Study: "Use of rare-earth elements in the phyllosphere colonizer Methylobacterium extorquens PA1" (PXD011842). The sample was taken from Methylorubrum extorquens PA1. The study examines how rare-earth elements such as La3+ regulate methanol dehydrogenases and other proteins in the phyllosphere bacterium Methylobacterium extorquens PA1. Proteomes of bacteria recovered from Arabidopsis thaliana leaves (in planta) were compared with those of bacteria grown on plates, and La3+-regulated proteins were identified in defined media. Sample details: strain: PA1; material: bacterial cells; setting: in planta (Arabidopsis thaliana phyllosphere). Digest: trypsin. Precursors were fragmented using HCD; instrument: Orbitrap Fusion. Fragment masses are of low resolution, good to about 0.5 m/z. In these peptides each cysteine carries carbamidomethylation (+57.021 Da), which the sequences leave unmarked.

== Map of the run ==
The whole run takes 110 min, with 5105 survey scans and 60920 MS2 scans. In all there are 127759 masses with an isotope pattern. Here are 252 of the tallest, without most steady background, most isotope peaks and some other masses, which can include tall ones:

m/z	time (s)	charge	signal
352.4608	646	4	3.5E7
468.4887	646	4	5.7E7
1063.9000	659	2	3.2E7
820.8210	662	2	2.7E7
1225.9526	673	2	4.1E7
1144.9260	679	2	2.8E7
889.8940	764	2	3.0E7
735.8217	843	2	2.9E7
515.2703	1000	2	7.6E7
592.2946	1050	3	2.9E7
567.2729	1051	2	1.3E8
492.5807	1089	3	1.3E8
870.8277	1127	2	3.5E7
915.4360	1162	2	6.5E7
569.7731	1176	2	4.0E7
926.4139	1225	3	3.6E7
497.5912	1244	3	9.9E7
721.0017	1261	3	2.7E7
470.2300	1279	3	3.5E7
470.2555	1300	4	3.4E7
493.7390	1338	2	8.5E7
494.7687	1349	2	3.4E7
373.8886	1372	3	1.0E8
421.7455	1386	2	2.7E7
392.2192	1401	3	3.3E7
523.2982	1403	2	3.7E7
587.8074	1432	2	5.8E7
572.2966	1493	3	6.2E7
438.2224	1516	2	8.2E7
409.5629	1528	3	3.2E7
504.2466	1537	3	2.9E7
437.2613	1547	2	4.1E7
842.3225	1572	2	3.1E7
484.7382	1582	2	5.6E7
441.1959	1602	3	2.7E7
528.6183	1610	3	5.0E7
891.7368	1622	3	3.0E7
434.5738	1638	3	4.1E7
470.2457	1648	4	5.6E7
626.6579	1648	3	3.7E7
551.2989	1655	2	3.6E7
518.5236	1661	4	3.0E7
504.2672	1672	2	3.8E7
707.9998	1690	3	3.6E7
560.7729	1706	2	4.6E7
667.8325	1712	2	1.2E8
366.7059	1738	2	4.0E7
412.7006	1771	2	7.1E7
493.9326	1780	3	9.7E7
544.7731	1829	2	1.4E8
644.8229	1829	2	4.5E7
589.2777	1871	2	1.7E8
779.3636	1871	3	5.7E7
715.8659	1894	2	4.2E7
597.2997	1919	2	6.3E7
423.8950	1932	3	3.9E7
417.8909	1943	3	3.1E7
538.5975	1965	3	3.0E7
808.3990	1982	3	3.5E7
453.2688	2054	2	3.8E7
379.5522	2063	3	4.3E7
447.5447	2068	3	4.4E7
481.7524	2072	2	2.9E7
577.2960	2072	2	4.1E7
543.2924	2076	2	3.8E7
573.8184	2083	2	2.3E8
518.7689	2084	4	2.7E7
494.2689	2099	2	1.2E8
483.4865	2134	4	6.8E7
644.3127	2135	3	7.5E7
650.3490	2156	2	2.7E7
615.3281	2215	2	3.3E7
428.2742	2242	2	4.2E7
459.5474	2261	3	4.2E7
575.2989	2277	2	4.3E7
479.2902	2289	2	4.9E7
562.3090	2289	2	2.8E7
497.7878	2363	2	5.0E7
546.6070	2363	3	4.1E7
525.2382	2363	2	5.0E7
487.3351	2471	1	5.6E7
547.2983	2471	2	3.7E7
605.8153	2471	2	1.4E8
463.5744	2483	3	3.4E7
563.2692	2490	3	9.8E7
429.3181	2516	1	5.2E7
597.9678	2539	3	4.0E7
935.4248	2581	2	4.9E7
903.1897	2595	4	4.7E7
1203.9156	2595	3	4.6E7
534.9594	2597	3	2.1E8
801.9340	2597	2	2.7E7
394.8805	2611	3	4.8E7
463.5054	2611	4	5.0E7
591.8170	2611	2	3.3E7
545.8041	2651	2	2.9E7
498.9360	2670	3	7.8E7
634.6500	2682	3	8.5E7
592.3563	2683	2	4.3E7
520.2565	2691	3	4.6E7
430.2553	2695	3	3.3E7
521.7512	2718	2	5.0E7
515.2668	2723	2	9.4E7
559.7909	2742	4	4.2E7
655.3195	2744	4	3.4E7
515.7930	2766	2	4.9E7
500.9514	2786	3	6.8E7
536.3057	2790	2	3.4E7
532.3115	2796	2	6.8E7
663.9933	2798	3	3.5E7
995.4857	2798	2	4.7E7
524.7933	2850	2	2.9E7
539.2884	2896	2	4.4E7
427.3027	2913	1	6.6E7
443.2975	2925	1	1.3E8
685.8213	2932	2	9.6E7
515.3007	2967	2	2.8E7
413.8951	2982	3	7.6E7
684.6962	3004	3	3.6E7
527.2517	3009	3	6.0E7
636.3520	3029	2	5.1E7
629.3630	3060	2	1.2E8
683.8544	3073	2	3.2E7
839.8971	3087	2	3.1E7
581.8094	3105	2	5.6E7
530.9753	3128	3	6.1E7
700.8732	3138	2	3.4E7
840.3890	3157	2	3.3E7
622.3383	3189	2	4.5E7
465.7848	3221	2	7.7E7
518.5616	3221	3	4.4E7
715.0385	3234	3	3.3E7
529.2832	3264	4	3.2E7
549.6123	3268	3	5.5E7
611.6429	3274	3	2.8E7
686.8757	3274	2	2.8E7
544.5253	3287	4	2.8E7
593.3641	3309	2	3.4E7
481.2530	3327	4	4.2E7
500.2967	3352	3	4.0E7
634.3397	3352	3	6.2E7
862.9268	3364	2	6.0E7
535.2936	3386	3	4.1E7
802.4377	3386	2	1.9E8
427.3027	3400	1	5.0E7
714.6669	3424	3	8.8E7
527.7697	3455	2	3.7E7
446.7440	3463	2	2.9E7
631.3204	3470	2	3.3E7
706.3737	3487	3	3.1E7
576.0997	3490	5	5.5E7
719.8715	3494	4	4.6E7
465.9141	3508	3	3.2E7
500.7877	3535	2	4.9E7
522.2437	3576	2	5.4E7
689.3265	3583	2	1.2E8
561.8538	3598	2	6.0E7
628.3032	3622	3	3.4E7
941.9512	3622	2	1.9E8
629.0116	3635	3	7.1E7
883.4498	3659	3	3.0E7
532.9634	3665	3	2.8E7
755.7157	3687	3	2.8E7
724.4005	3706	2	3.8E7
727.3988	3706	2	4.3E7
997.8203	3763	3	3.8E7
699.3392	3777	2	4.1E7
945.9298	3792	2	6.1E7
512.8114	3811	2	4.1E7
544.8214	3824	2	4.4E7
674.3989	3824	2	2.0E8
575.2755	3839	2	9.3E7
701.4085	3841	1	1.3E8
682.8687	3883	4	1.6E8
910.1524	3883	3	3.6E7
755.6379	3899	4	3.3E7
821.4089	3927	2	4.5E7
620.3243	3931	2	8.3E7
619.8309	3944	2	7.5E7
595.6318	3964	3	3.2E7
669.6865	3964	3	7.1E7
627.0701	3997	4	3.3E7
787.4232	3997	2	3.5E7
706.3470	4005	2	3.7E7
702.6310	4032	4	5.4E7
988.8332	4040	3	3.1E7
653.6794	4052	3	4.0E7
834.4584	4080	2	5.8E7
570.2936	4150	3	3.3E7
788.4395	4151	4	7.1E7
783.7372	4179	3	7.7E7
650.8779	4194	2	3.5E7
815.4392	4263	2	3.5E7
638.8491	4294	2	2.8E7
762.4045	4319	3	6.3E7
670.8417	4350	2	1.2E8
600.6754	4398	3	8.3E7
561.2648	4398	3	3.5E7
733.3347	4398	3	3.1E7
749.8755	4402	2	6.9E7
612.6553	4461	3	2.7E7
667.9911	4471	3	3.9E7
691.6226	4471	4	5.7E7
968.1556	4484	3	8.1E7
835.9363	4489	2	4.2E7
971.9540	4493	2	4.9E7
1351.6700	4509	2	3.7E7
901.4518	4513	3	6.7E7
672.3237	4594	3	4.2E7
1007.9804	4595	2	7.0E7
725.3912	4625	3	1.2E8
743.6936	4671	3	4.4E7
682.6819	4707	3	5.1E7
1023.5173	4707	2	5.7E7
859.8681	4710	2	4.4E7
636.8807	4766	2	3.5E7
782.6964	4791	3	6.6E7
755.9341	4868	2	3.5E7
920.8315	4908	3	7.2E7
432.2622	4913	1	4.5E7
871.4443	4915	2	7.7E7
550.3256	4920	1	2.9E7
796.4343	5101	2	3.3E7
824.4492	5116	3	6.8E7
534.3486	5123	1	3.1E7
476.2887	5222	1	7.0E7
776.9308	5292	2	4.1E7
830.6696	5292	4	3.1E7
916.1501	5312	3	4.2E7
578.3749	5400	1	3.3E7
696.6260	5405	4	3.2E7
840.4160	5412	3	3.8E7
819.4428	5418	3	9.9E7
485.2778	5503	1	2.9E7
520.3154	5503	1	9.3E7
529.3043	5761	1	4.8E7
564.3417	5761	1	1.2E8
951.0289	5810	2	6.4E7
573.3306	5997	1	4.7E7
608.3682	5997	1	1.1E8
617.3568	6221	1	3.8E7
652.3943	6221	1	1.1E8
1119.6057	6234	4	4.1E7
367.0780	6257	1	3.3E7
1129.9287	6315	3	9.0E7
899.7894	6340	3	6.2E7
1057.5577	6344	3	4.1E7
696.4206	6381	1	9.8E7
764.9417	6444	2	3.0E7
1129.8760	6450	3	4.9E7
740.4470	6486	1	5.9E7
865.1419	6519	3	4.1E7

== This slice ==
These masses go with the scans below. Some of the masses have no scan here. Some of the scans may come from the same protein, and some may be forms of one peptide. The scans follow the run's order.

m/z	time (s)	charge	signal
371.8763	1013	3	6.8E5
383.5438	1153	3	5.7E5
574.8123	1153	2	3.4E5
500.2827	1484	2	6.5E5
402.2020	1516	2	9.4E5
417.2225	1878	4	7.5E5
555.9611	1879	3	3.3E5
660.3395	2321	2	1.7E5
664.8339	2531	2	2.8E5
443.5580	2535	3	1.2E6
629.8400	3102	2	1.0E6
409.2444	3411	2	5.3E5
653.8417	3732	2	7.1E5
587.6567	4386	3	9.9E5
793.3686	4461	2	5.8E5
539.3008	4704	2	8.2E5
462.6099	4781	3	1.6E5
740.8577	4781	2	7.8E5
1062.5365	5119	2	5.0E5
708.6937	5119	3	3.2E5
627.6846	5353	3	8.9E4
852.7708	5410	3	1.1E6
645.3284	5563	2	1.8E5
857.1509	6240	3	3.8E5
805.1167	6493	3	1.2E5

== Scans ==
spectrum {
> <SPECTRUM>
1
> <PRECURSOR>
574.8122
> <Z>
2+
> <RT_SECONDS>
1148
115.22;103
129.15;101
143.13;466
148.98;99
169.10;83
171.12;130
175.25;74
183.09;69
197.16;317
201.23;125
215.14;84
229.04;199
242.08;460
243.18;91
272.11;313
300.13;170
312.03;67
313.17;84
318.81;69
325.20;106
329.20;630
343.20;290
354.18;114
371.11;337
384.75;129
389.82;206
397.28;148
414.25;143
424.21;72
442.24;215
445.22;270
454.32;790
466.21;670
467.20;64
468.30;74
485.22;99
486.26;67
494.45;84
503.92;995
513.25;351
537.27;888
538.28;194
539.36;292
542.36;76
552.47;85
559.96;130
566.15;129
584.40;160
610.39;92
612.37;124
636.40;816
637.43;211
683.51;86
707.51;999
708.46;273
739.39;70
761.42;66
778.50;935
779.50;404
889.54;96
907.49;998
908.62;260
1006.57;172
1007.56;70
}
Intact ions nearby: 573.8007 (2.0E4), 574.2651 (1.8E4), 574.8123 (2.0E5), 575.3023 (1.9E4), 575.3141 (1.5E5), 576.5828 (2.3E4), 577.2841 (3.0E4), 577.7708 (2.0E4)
Likeliest peptide: AAVEAAVAHGPR
Assignment confidence: 99%
Ion assignments:
ion	m/z
a2	115.22
b2	143.13
y1	175.25
b3	242.08
y2	272.11
y3-NH3	312.03
y6++	318.81
y3	329.20
a4	343.20
y7++ or b4-NH3	354.18
b4	371.11
y8++	389.82
a5	414.25
b5-H2O	424.21
b5	442.24
y9++	454.32
y4	466.21
y4 iso1	467.20
y10++	503.92
b6	513.25
y5	537.27
y5 iso1	538.28
y11++	539.36
b7	612.37
y6	636.40
y6 iso1	637.43
b8	683.51
y7	707.51
y7 iso1	708.46
y8-NH3	761.42
y8	778.50
y8 iso1	779.50
y9	907.49
y9 iso1	908.62
y10	1006.57
y10 iso1	1007.56

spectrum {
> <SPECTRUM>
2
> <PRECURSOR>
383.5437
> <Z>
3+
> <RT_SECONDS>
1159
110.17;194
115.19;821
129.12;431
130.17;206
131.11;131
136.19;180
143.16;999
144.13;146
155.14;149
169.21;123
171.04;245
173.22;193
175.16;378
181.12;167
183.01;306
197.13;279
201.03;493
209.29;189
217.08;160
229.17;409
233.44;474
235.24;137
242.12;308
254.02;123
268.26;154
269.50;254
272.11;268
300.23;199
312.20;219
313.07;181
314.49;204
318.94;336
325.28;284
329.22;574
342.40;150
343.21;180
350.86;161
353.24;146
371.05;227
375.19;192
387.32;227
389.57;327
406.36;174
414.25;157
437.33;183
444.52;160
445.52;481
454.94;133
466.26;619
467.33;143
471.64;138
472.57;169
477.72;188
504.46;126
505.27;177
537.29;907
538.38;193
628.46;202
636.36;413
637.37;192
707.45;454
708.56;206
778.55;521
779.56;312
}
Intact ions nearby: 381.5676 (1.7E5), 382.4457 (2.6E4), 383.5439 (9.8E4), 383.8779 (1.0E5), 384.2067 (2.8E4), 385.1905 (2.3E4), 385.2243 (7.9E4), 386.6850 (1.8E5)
Same neutral mass as scan 1, at another charge and at about the same time. Recurring here: scan 1's y3, y4, y5, y6, y6++, y7, y8 and y8++.
Likeliest peptide: AAVEAAVAHGPR
Assignment confidence: 99%
Ion assignments:
ion	m/z
H immonium	110.17
a2	115.19
b2	143.16
y1	175.16
b3	242.12
y2	272.11
y3-NH3	312.20
y6++	318.94
y3	329.22
b8++	342.40
a4	343.21
b4-H2O	353.24
y8++	389.57
a5	414.25
y4	466.26
y4 iso1	467.33
y5	537.29
y5 iso1	538.38
y6	636.36
y6 iso1	637.37
y7	707.45
y7 iso1	708.56
y8	778.55
y8 iso1	779.56

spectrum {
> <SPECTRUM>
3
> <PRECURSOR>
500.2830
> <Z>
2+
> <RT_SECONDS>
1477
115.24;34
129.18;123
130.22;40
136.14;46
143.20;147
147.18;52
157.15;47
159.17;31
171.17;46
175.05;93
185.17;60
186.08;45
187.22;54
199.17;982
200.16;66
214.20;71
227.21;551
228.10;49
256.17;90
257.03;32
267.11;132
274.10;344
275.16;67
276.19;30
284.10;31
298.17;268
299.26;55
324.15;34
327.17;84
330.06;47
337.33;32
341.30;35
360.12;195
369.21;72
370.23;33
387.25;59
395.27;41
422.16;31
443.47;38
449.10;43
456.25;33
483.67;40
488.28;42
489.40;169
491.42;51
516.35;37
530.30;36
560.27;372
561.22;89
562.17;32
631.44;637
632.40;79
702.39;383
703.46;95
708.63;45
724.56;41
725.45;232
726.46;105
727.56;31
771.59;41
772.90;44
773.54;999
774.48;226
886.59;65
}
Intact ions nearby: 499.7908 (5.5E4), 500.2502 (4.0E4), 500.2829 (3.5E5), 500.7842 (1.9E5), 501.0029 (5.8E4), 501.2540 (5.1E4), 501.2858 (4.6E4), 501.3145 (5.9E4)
Likeliest peptide: LLAAAAEGQR
Assignment confidence: 99%
Ion assignments:
ion	m/z
y1-H2O	157.15
y1	175.05
a2	199.17
b2	227.21
b3	298.17
a4	341.30
y3	360.12
b4	369.21
y4	489.40
y5	560.27
y5 iso1	561.22
y6	631.44
y6 iso1	632.40
y7	702.39
y7 iso1	703.46
y8	773.54
y8 iso1	774.48
y9	886.59

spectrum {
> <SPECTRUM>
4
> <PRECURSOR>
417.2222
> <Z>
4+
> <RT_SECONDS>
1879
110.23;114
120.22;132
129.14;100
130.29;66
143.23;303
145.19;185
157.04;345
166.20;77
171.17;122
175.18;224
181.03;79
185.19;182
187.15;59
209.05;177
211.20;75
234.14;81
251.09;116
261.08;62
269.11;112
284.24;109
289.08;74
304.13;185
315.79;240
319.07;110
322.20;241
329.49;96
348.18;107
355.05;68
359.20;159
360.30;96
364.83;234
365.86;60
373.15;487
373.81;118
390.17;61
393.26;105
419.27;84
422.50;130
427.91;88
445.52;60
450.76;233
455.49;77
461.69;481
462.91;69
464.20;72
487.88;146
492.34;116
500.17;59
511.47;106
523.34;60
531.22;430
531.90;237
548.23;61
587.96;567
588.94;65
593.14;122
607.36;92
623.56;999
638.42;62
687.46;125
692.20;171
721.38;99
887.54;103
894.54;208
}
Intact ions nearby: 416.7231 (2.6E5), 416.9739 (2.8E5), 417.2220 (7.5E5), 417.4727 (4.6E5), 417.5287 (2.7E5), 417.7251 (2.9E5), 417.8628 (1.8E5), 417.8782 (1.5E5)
Likeliest peptide: VAIHAISGGDDRDLAR
Assignment confidence: 99%
Ion assignments:
ion	m/z
H immonium	110.23
a2	143.23
y1-H2O	157.04
b2	171.17
y1	175.18
b4++	211.20
b3	284.24
y5++	315.79
y3	359.20
y6++	373.15
a4	393.26
b10++ or y13+++	461.69
y9++	487.88
b5	492.34
y10++	531.22
y11++	587.96
y12++	623.56
y13++ or b7	692.20

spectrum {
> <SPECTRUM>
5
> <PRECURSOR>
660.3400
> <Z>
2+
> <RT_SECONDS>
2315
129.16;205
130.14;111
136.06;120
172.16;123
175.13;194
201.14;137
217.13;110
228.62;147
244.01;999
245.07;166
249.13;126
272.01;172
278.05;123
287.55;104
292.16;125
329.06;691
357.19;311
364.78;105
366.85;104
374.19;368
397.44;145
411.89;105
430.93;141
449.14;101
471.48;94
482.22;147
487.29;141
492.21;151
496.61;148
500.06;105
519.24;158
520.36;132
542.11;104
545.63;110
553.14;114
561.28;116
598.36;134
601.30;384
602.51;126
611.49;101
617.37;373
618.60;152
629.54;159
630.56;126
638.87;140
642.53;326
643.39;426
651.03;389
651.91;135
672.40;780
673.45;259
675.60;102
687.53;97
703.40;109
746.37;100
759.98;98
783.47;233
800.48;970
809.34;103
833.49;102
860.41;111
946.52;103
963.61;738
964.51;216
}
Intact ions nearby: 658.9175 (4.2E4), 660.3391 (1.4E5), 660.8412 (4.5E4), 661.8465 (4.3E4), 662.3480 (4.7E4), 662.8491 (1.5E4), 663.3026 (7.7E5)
Likeliest peptide: AGDIYQANIAQR
Assignment confidence: 99%
Ion assignments:
ion	m/z
b2	129.16
Y immonium	136.06
y1	175.13
b3	244.01
b4	357.19
y3	374.19
y8++	482.22
y4	487.29
a5	492.21
y5	601.30
prec-H2O++	651.03
y6	672.40
y6 iso1	673.45
y7-NH3	783.47
y7	800.48
b8	833.49
b9	946.52
y8	963.61
y8 iso1	964.51

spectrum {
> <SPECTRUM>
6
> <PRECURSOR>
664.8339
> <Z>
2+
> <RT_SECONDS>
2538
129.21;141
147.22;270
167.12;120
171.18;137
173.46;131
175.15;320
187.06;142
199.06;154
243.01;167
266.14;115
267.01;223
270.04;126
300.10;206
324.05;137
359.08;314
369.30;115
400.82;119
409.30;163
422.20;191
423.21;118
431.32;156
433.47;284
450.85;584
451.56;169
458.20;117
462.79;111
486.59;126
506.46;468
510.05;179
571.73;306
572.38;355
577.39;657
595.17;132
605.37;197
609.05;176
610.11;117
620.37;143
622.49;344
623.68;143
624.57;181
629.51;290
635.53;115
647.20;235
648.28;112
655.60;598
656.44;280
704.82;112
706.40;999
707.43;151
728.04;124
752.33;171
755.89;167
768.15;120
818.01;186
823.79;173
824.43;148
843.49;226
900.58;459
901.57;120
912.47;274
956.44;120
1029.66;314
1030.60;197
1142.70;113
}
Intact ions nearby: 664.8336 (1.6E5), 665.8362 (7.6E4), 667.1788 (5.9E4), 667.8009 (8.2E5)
Likeliest peptide: ADIEGHEAAFLR
Assignment confidence: 99%
Ion assignments:
ion	m/z
y1	175.15
b2	187.06
b3	300.10
y8++	450.85
a5	458.20
y4	506.46
y10++	571.73
y5	577.39
b6-H2O	605.37
y11++	629.51
prec-H2O++	655.60
y6	706.40
y6 iso1	707.43
b7	752.33
y7	843.49
y8	900.58
y8 iso1	901.57
y9	1029.66
y9 iso1	1030.60
y10	1142.70

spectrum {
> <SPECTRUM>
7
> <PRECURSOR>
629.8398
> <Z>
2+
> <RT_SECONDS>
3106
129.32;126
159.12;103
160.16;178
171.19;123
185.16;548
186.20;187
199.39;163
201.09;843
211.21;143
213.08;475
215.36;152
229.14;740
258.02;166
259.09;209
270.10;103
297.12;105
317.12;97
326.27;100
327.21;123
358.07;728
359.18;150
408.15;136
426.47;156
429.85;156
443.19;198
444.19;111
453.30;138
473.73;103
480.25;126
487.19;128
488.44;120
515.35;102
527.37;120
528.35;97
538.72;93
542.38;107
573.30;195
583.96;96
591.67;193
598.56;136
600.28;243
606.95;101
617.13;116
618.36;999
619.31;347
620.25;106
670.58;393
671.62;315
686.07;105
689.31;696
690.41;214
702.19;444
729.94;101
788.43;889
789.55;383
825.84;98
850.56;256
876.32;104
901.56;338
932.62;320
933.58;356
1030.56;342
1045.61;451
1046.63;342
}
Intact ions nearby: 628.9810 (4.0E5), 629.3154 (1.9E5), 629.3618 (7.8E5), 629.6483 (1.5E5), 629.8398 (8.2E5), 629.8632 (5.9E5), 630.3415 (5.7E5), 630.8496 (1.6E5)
Likeliest peptide: VEEIVAPLCTK
Assignment confidence: 99%
Ion assignments:
ion	m/z
a2	201.09
b2	229.14
b3	358.07
b3 iso1	359.18
y3	408.15
a4	443.19
b4-H2O	453.30
y5-H2O	600.28
y5	618.36
y5 iso1	619.31
y6	689.31
y6 iso1	690.41
y7	788.43
y7 iso1	789.55
y8	901.56
y9	1030.56

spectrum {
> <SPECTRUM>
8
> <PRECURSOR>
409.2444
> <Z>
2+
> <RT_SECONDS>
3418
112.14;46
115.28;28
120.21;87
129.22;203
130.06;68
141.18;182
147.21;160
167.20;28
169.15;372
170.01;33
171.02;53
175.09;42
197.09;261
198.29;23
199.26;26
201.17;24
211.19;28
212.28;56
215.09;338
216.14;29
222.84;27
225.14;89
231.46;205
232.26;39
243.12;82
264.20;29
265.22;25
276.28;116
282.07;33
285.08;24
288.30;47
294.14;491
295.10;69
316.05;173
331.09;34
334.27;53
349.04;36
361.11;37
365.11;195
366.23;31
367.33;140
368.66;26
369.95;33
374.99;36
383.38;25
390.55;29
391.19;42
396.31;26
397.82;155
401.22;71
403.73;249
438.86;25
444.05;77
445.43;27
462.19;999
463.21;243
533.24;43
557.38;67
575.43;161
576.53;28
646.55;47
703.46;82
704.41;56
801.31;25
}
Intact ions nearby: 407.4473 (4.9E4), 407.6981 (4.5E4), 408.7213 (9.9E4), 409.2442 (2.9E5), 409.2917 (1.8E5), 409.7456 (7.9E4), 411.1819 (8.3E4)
Likeliest peptide: ELLPAFK
Assignment confidence: 99%
Ion assignments:
ion	m/z
F immonium	120.21
y1-H2O	129.22
y1	147.21
a2	215.09
b2-H2O	225.14
b2	243.12
y2-H2O	276.28
y2	294.14
y3	365.11
y3 iso1	366.23
y4	462.19
y4 iso1	463.21
y5	575.43
y5 iso1	576.53

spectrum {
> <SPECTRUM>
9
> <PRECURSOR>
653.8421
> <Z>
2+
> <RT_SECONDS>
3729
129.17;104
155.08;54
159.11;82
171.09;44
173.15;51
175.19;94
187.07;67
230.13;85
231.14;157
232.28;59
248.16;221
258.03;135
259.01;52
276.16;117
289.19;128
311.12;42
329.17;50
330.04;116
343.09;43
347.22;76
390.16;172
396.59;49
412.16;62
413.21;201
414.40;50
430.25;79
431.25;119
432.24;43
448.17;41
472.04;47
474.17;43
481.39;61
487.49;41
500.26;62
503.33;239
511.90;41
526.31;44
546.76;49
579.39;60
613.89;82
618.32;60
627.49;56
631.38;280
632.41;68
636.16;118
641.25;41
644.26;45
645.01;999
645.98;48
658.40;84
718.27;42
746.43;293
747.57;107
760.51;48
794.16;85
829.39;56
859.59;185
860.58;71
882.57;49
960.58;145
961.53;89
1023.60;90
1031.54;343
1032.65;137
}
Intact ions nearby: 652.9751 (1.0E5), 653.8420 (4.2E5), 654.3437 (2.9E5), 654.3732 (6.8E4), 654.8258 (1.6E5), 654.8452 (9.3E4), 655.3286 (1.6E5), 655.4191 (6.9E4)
Likeliest peptide: QFATLDQLTGGR
Assignment confidence: 99%
Ion assignments:
ion	m/z
y1	175.19
a2	248.16
b2-H2O	258.03
b2	276.16
y3	289.19
b3-H2O	329.17
b3-NH3	330.04
b3	347.22
y4	390.16
b4-NH3	431.25
b4-NH3 iso1	432.24
b4	448.17
y5	503.33
y6	631.38
y6 iso1	632.41
prec-H2O++	645.01
b6-H2O	658.40
y7	746.43
y7 iso1	747.57
y8	859.59
y8 iso1	860.58
y9	960.58
y9 iso1	961.53
y10	1031.54
y10 iso1	1032.65

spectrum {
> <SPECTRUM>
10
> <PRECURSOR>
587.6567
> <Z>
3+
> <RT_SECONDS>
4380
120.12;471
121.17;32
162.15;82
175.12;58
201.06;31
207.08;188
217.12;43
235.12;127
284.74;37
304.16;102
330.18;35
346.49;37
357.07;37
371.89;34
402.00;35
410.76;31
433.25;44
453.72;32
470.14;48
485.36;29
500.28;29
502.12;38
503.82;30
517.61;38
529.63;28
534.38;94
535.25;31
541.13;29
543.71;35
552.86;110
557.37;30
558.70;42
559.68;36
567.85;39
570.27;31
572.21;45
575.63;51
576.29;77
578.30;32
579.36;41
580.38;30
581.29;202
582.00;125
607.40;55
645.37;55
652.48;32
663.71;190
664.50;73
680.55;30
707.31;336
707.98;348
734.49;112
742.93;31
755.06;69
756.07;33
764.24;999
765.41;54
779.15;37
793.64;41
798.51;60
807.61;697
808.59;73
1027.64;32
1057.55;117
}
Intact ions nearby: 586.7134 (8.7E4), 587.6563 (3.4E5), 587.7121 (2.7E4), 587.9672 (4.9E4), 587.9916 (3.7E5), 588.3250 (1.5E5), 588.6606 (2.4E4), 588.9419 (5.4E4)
Likeliest peptide: FSLSLRPILAETEER
Assignment confidence: 99%
Ion assignments:
ion	m/z
F immonium	120.12
y1	175.12
a2	207.08
b2	235.12
y2	304.16
b3-H2O	330.18
y3	433.25
y4	534.38
y4 iso1	535.25
prec-H2O+++	582.00
y10++	607.40
y5-H2O	645.37
y11++	663.71
y12++	707.31
y6	734.49
y13++	764.24
y14++	807.61
b9	1027.64
y9	1057.55

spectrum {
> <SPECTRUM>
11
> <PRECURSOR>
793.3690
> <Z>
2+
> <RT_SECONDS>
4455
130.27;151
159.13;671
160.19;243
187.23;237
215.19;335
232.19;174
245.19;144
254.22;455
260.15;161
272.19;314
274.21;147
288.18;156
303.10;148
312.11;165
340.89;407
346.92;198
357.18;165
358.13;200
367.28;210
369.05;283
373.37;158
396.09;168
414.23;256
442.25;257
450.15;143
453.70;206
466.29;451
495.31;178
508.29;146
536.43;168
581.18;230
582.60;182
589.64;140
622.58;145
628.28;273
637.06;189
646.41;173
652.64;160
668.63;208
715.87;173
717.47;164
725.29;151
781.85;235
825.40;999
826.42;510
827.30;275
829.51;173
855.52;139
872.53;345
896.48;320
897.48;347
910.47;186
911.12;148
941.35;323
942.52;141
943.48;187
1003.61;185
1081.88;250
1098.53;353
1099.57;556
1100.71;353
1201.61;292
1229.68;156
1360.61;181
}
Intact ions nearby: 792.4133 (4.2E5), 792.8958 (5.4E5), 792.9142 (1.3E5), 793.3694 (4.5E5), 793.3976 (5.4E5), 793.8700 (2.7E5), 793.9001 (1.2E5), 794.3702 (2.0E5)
Likeliest peptide: LSWTSDAPFDYAGR
Assignment confidence: 99%
Ion assignments:
ion	m/z
W immonium	159.13
y2-NH3	215.19
y2	232.19
y3	303.10
b3-H2O	369.05
y4	466.29
y5	581.18
y7	825.40
y7 iso1	826.42
y8	896.48
y10	1098.53

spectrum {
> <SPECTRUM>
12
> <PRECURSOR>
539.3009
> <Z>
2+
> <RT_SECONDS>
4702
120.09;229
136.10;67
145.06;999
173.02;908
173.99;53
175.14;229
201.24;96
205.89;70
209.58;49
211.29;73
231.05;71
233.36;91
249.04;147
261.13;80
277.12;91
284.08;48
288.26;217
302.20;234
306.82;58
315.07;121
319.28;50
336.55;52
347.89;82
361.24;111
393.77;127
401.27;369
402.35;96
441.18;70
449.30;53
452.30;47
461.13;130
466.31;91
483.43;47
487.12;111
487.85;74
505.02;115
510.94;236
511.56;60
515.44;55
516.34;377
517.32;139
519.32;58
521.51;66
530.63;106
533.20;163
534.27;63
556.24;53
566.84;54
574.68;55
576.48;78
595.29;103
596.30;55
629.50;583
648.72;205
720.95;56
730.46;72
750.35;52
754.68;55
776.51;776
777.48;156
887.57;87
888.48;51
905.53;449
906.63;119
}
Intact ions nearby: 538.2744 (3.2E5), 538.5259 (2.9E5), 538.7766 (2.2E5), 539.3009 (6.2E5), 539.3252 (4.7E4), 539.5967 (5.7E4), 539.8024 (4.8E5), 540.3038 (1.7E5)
Likeliest peptide: TAEFLDILR
Assignment confidence: 99%
Ion assignments:
ion	m/z
F immonium	120.09
a2	145.06
b2	173.02
y1	175.14
b3-H2O	284.08
y2	288.26
b3	302.20
y3	401.27
y3 iso1	402.35
b4	449.30
y4	516.34
y4 iso1	517.32
prec-H2O++	530.63
y5	629.50
y6	776.51
y6 iso1	777.48
y7-H2O	887.57
y7	905.53
y7 iso1	906.63

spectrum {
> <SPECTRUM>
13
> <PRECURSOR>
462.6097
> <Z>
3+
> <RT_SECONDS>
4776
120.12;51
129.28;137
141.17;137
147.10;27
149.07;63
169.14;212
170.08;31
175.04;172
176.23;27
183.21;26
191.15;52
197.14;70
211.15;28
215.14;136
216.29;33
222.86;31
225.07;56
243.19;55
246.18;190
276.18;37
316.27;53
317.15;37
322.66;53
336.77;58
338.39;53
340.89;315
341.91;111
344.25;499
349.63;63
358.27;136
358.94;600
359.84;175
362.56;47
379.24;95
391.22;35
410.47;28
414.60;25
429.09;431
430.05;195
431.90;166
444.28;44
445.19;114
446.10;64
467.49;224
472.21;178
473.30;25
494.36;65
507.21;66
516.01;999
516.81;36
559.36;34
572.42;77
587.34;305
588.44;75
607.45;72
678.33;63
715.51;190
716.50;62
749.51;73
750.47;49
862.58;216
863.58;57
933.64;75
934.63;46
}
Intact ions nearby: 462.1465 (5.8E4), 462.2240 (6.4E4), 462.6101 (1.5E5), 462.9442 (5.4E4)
Against scan 8, the neutral mass is about 568.33 Da heavier. Recurring here: scan 8's b2. Moved by the same mass: scan 8's y1 to 715.51 (y6 here), y2 to 862.58 (y7 here), y3 to 933.64 (y8 here).
Likeliest peptide: ELLPAFKDLLAR
Assignment confidence: 99%
Ion assignments:
ion	m/z
F immonium	120.12
y1	175.04
a2	215.14
b2	243.19
y2	246.18
y9+++	344.25
y6++	358.27
y7++	431.90
y8++	467.49
y4	472.21
y4 iso1	473.30
y9++	516.01
y10++	572.42
y5	587.34
y5 iso1	588.44
y6	715.51
y6 iso1	716.50
y7	862.58
y7 iso1	863.58
y8	933.64
y8 iso1	934.63

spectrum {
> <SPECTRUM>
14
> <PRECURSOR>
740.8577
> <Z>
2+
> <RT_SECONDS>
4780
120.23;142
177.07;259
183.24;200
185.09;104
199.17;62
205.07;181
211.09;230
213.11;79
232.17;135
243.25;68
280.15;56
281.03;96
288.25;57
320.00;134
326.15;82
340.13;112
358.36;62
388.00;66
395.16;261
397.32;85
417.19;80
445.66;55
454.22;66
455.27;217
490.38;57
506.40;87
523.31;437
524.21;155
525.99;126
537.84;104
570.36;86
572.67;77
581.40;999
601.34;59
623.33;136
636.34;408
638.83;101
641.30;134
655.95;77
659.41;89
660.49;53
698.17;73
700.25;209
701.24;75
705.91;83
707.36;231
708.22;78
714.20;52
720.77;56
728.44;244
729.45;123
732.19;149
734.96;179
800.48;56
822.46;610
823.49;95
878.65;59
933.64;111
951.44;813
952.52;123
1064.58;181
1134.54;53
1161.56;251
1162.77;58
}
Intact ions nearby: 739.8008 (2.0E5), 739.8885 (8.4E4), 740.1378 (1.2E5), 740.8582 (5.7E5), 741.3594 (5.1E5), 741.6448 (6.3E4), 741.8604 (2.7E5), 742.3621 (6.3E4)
Likeliest peptide: GFDPLEDAIQYGR
Assignment confidence: 99%
Ion assignments:
ion	m/z
a2	177.07
b2	205.07
y2	232.17
b3	320.00
y3	395.16
b4	417.19
y4	523.31
y4 iso1	524.21
y10++	581.40
y5	636.34
y11++	638.83
b6-H2O	641.30
b6	659.41
y6	707.36
y6 iso1	708.22
y7	822.46
y7 iso1	823.49
y8	951.44
y8 iso1	952.52
y9	1064.58
y10	1161.56

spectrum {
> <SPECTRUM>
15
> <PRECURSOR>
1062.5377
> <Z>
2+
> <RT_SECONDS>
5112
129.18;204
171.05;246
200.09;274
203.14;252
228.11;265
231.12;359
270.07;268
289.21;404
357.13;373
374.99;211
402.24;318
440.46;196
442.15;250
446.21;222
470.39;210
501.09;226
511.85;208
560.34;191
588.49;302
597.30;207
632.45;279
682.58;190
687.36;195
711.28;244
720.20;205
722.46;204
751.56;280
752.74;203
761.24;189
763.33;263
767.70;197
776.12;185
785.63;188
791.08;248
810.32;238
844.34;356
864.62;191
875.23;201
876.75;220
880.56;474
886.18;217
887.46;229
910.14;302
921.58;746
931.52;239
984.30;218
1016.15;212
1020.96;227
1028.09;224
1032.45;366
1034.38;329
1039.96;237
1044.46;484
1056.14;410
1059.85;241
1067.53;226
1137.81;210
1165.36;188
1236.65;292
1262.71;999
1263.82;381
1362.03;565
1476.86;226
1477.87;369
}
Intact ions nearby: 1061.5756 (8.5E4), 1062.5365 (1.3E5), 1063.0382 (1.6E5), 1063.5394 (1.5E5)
Likeliest peptide: TEGSLCDVGGNIGIYSVLAAK
Assignment confidence: 99%
Ion assignments:
ion	m/z
y1-H2O	129.18
y2-H2O	200.09
a2	203.14
b2	231.12
b3-H2O	270.07
y3	289.21
b4-H2O	357.13
y4	402.24
b5-H2O	470.39
y6	588.49
y7	751.56
b7	763.33
b8-H2O	844.34
y8	864.62
y18-H2O++	910.14
y9	921.58
y13	1262.71
y13 iso1	1263.82
y14	1362.03
y15	1476.86

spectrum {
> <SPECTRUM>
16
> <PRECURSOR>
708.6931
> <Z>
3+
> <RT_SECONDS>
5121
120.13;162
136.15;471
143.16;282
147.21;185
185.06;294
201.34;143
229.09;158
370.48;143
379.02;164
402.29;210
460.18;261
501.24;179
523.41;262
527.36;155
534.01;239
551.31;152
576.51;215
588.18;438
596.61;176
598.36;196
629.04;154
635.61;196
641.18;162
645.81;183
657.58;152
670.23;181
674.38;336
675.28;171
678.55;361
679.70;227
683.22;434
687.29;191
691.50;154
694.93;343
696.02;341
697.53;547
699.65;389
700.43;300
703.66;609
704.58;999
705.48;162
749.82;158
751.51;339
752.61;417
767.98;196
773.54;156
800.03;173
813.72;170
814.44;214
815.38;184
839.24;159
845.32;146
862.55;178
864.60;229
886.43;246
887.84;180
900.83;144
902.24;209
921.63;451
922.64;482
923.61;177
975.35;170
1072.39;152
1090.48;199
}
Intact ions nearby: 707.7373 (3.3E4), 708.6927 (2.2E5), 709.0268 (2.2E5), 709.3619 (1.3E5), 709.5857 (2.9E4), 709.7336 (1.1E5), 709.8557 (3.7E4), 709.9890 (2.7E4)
The same neutral mass as scan 15, at another charge and at about the same time. Shared peaks include scan 15's y4, y6, y7, y8 and y9.
Likeliest peptide: TEGSLCDVGGNIGIYSVLAAK
Assignment confidence: 90%
Ion assignments:
ion	m/z
Y immonium	136.15
y1	147.21
y4	402.29
y5	501.24
y6	588.18
b14-H2O++	678.55
b14++	687.29
y7	751.51
y8	864.60
y9	921.63
b11	1090.48

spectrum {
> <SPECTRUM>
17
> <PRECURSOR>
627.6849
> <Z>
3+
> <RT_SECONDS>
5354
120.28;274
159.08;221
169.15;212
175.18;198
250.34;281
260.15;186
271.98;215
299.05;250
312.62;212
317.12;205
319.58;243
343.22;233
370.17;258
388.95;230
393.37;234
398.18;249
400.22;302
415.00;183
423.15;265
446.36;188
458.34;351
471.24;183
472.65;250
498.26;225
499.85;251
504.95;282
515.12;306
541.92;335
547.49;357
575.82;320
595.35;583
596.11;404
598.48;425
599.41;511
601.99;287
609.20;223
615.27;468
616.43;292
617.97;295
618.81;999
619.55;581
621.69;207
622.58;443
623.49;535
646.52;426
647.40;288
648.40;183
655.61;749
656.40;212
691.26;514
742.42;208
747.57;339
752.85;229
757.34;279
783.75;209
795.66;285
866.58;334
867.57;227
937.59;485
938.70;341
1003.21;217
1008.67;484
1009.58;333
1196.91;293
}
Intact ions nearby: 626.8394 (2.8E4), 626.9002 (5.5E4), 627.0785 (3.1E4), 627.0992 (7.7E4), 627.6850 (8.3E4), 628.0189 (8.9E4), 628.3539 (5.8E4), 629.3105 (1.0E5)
Likeliest peptide: TGSAALALGMAAASIHGLLR
Assignment confidence: 99%
Ion assignments:
ion	m/z
b2	159.08
y1	175.18
b4	317.12
b5-H2O	370.17
y4	458.34
b11++	472.65
y10++	504.95
y5	595.35
prec-H2O+++	621.69
y13++	655.61
y14++	691.26
b9	742.42
y15++	747.57
y8	866.58
y8 iso1	867.57
y9	937.59
y9 iso1	938.70
y10	1008.67
y10 iso1	1009.58

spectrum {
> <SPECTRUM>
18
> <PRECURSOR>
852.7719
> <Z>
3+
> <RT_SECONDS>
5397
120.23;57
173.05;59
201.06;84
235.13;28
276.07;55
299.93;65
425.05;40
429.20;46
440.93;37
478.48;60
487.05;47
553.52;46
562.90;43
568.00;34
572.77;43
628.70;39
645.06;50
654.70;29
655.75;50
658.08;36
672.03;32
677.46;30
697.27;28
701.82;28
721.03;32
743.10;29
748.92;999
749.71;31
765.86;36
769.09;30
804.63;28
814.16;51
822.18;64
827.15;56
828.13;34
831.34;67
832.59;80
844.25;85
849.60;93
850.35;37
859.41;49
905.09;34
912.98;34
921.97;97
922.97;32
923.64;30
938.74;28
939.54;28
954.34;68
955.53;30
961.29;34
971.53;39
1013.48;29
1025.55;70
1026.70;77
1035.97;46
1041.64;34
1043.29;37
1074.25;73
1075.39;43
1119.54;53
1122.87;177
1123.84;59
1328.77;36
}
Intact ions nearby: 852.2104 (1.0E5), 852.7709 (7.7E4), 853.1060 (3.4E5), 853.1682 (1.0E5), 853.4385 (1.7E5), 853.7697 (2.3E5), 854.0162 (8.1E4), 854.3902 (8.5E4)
Likeliest peptide: SLLPPETTEFIGFVAPHEVSETR
Assignment confidence: 90%
Ion assignments:
ion	m/z
a2	173.05
b2	201.06
y2	276.07
y15++	859.41
y8	954.34
y8 iso1	955.53
y12	1328.77

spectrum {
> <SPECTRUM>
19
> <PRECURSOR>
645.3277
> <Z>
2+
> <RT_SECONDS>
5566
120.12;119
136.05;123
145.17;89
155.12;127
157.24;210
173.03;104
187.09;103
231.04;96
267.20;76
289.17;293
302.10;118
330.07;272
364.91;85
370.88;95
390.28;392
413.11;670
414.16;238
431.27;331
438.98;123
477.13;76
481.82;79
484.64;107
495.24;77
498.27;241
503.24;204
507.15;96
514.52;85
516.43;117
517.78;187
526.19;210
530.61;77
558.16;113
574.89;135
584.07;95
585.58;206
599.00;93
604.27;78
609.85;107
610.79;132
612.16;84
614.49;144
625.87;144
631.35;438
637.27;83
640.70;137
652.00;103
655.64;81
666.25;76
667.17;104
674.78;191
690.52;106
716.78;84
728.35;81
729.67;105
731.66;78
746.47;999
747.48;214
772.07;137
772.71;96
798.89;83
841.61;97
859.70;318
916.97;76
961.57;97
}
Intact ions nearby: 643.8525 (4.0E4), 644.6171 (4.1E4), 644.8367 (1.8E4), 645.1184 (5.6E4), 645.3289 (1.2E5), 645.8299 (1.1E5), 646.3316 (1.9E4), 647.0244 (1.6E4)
Compared with scan 9, the neutral mass is about 17.03 Da lighter. Recurring here: scan 9's y3, y4, y5, y6, y7 and y8. Moved by the same mass: scan 9's b3 to 330.07, b4 to 431.27.
Likeliest peptide: (pyro)-QFATLDQLTGGR
Assignment confidence: 99%
Ion assignments:
ion	m/z
F immonium	120.12
y1-H2O	157.24
a2	231.04
y3	289.17
a3	302.10
b3	330.07
y4	390.28
b4-H2O	413.11
b4	431.27
y5	503.24
y10++ or a5	516.43
b5-H2O	526.19
y6	631.35
y7-H2O	728.35
y7	746.47
y7 iso1	747.48
y8	859.70

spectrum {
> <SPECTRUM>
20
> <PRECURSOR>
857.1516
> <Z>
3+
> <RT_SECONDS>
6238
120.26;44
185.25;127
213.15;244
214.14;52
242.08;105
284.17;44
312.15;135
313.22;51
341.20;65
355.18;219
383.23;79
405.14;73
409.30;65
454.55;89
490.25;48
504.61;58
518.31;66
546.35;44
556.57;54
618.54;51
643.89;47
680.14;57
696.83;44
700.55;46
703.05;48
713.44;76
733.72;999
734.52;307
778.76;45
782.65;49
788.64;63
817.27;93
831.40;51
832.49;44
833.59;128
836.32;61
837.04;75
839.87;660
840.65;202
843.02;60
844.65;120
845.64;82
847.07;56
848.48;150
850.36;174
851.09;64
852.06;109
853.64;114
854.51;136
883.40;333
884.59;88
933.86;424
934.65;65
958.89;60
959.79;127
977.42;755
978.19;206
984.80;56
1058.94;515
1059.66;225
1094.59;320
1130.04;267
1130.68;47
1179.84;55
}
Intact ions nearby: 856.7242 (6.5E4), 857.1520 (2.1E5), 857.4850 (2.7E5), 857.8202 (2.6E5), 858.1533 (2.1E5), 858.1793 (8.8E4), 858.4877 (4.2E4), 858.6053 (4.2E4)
Likeliest peptide: VLVAAYSTSPDPLLIAAEIAAATRR
Assignment confidence: 90%
Ion assignments:
ion	m/z
a2	185.25
b2	213.15
a3	284.17
b3	312.15
a4	355.18
b4	383.23
b5	454.55
y14++	733.72
y16++	839.87
y17++	883.40
y18++	933.86
y19++	977.42
y20++	1058.94
y22++	1130.04

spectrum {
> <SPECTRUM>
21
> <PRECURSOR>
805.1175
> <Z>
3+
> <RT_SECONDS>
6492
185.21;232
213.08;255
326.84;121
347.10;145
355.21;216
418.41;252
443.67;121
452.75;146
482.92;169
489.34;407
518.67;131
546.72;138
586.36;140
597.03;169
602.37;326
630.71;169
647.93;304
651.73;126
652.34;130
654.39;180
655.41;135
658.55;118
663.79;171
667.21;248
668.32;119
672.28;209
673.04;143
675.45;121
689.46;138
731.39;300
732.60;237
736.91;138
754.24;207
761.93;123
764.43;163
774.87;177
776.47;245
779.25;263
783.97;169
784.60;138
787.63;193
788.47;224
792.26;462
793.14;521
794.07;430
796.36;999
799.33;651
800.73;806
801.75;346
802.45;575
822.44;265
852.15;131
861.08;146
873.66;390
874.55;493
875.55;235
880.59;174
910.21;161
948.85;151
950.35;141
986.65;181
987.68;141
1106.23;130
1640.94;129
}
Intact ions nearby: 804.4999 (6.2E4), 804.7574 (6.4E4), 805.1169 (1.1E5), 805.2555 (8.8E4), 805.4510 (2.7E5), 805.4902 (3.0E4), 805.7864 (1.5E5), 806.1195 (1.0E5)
Likeliest peptide: VLVAAYSTSPDPLLIAAEIAAATR
Assignment confidence: 90%
Ion assignments:
ion	m/z
a2	185.21
b2	213.08
y3	347.10
a4	355.21
y4	418.41
y5	489.34
y6	602.37
y7	731.39
y15++ or b15-H2O++	761.93
prec-H2O+++	799.33
y8	802.45
y9	873.66
b9-H2O	874.55
b9-H2O iso1	875.55
y10	986.65
y10 iso1	987.68

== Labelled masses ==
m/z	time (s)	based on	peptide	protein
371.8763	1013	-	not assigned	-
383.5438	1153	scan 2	AAVEAAVAHGPR	SAM-dependent methyltransferase (A0A1S1P4Z0)
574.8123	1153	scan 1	AAVEAAVAHGPR	SAM-dependent methyltransferase (A0A1S1P4Z0)
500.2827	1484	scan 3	LLAAAAEGQR	Putative alkanesulfonate monooxygenase (A0A2N9AW29)
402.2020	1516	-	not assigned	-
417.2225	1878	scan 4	VAIHAISGGDDRDLAR	Putative alkanesulfonate monooxygenase (A0A2N9AW29)
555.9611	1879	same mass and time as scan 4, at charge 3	VAIHAISGGDDRDLAR	Putative alkanesulfonate monooxygenase (A0A2N9AW29)
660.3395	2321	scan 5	AGDIYQANIAQR	pabB
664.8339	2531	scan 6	ADIEGHEAAFLR	FkbM family methyltransferase (A0A1S1P0W4)
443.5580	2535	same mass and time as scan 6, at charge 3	ADIEGHEAAFLR	FkbM family methyltransferase (A0A1S1P0W4)
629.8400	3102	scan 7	VEEIVAPLCTK	SAM-dependent methyltransferase (A0A1S1P4Z0)
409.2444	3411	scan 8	ELLPAFK	Putative alkanesulfonate monooxygenase (A0A2N9AW29)
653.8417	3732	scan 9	QFATLDQLTGGR	Putative alkanesulfonate monooxygenase (A0A2N9AW29)
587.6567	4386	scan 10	FSLSLRPILAETEER	Putative alkanesulfonate monooxygenase (A0A2N9AW29)
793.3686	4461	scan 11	LSWTSDAPFDYAGR	Putative alkanesulfonate monooxygenase (A0A2N9AW29)
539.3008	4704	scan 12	TAEFLDILR	Putative alkanesulfonate monooxygenase (A0A2N9AW29)
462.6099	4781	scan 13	ELLPAFKDLLAR	Putative alkanesulfonate monooxygenase (A0A2N9AW29)
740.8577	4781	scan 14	GFDPLEDAIQYGR	Putative alkanesulfonate monooxygenase (A0A2N9AW29)
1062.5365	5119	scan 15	TEGSLCDVGGNIGIYSVLAAK	FkbM family methyltransferase (A0A1S1P0W4)
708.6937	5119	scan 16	TEGSLCDVGGNIGIYSVLAAK	FkbM family methyltransferase (A0A1S1P0W4)
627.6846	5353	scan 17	TGSAALALGMAAASIHGLLR	pdxY
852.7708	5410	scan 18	SLLPPETTEFIGFVAPHEVSETR	Putative alkanesulfonate monooxygenase (A0A2N9AW29)
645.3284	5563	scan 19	(pyro)-QFATLDQLTGGR	Putative alkanesulfonate monooxygenase (A0A2N9AW29)
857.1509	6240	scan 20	VLVAAYSTSPDPLLIAAEIAAATRR	Putative alkanesulfonate monooxygenase (A0A2N9AW29)
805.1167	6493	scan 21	VLVAAYSTSPDPLLIAAEIAAATR	Putative alkanesulfonate monooxygenase (A0A2N9AW29)

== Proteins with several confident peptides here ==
- Scans 1, 2 and 7: 2 peptides of SAM-dependent methyltransferase (BK022_17430, A0A1S1P4Z0, Methylorubrum extorquens). These scans cover residues 41-52 and 164-174 of its 218 residues.
- Scans 3, 4, 8, 9, 10, 11, 12, 13, 14, 18, 19, 20 and 21: 12 peptides of Putative alkanesulfonate monooxygenase (TK0001_4964, A0A2N9AW29, Methylorubrum extorquens). These scans cover residues 2-24, 51-75, 95-122, 136-158, 227-241, 276-285 and 333-357 of its 365 residues.
- Scans 6, 15 and 16: 2 peptides of FkbM family methyltransferase (BK022_23025, A0A1S1P0W4, Methylorubrum extorquens). These scans cover residues 60-80 and 177-188 of its 275 residues.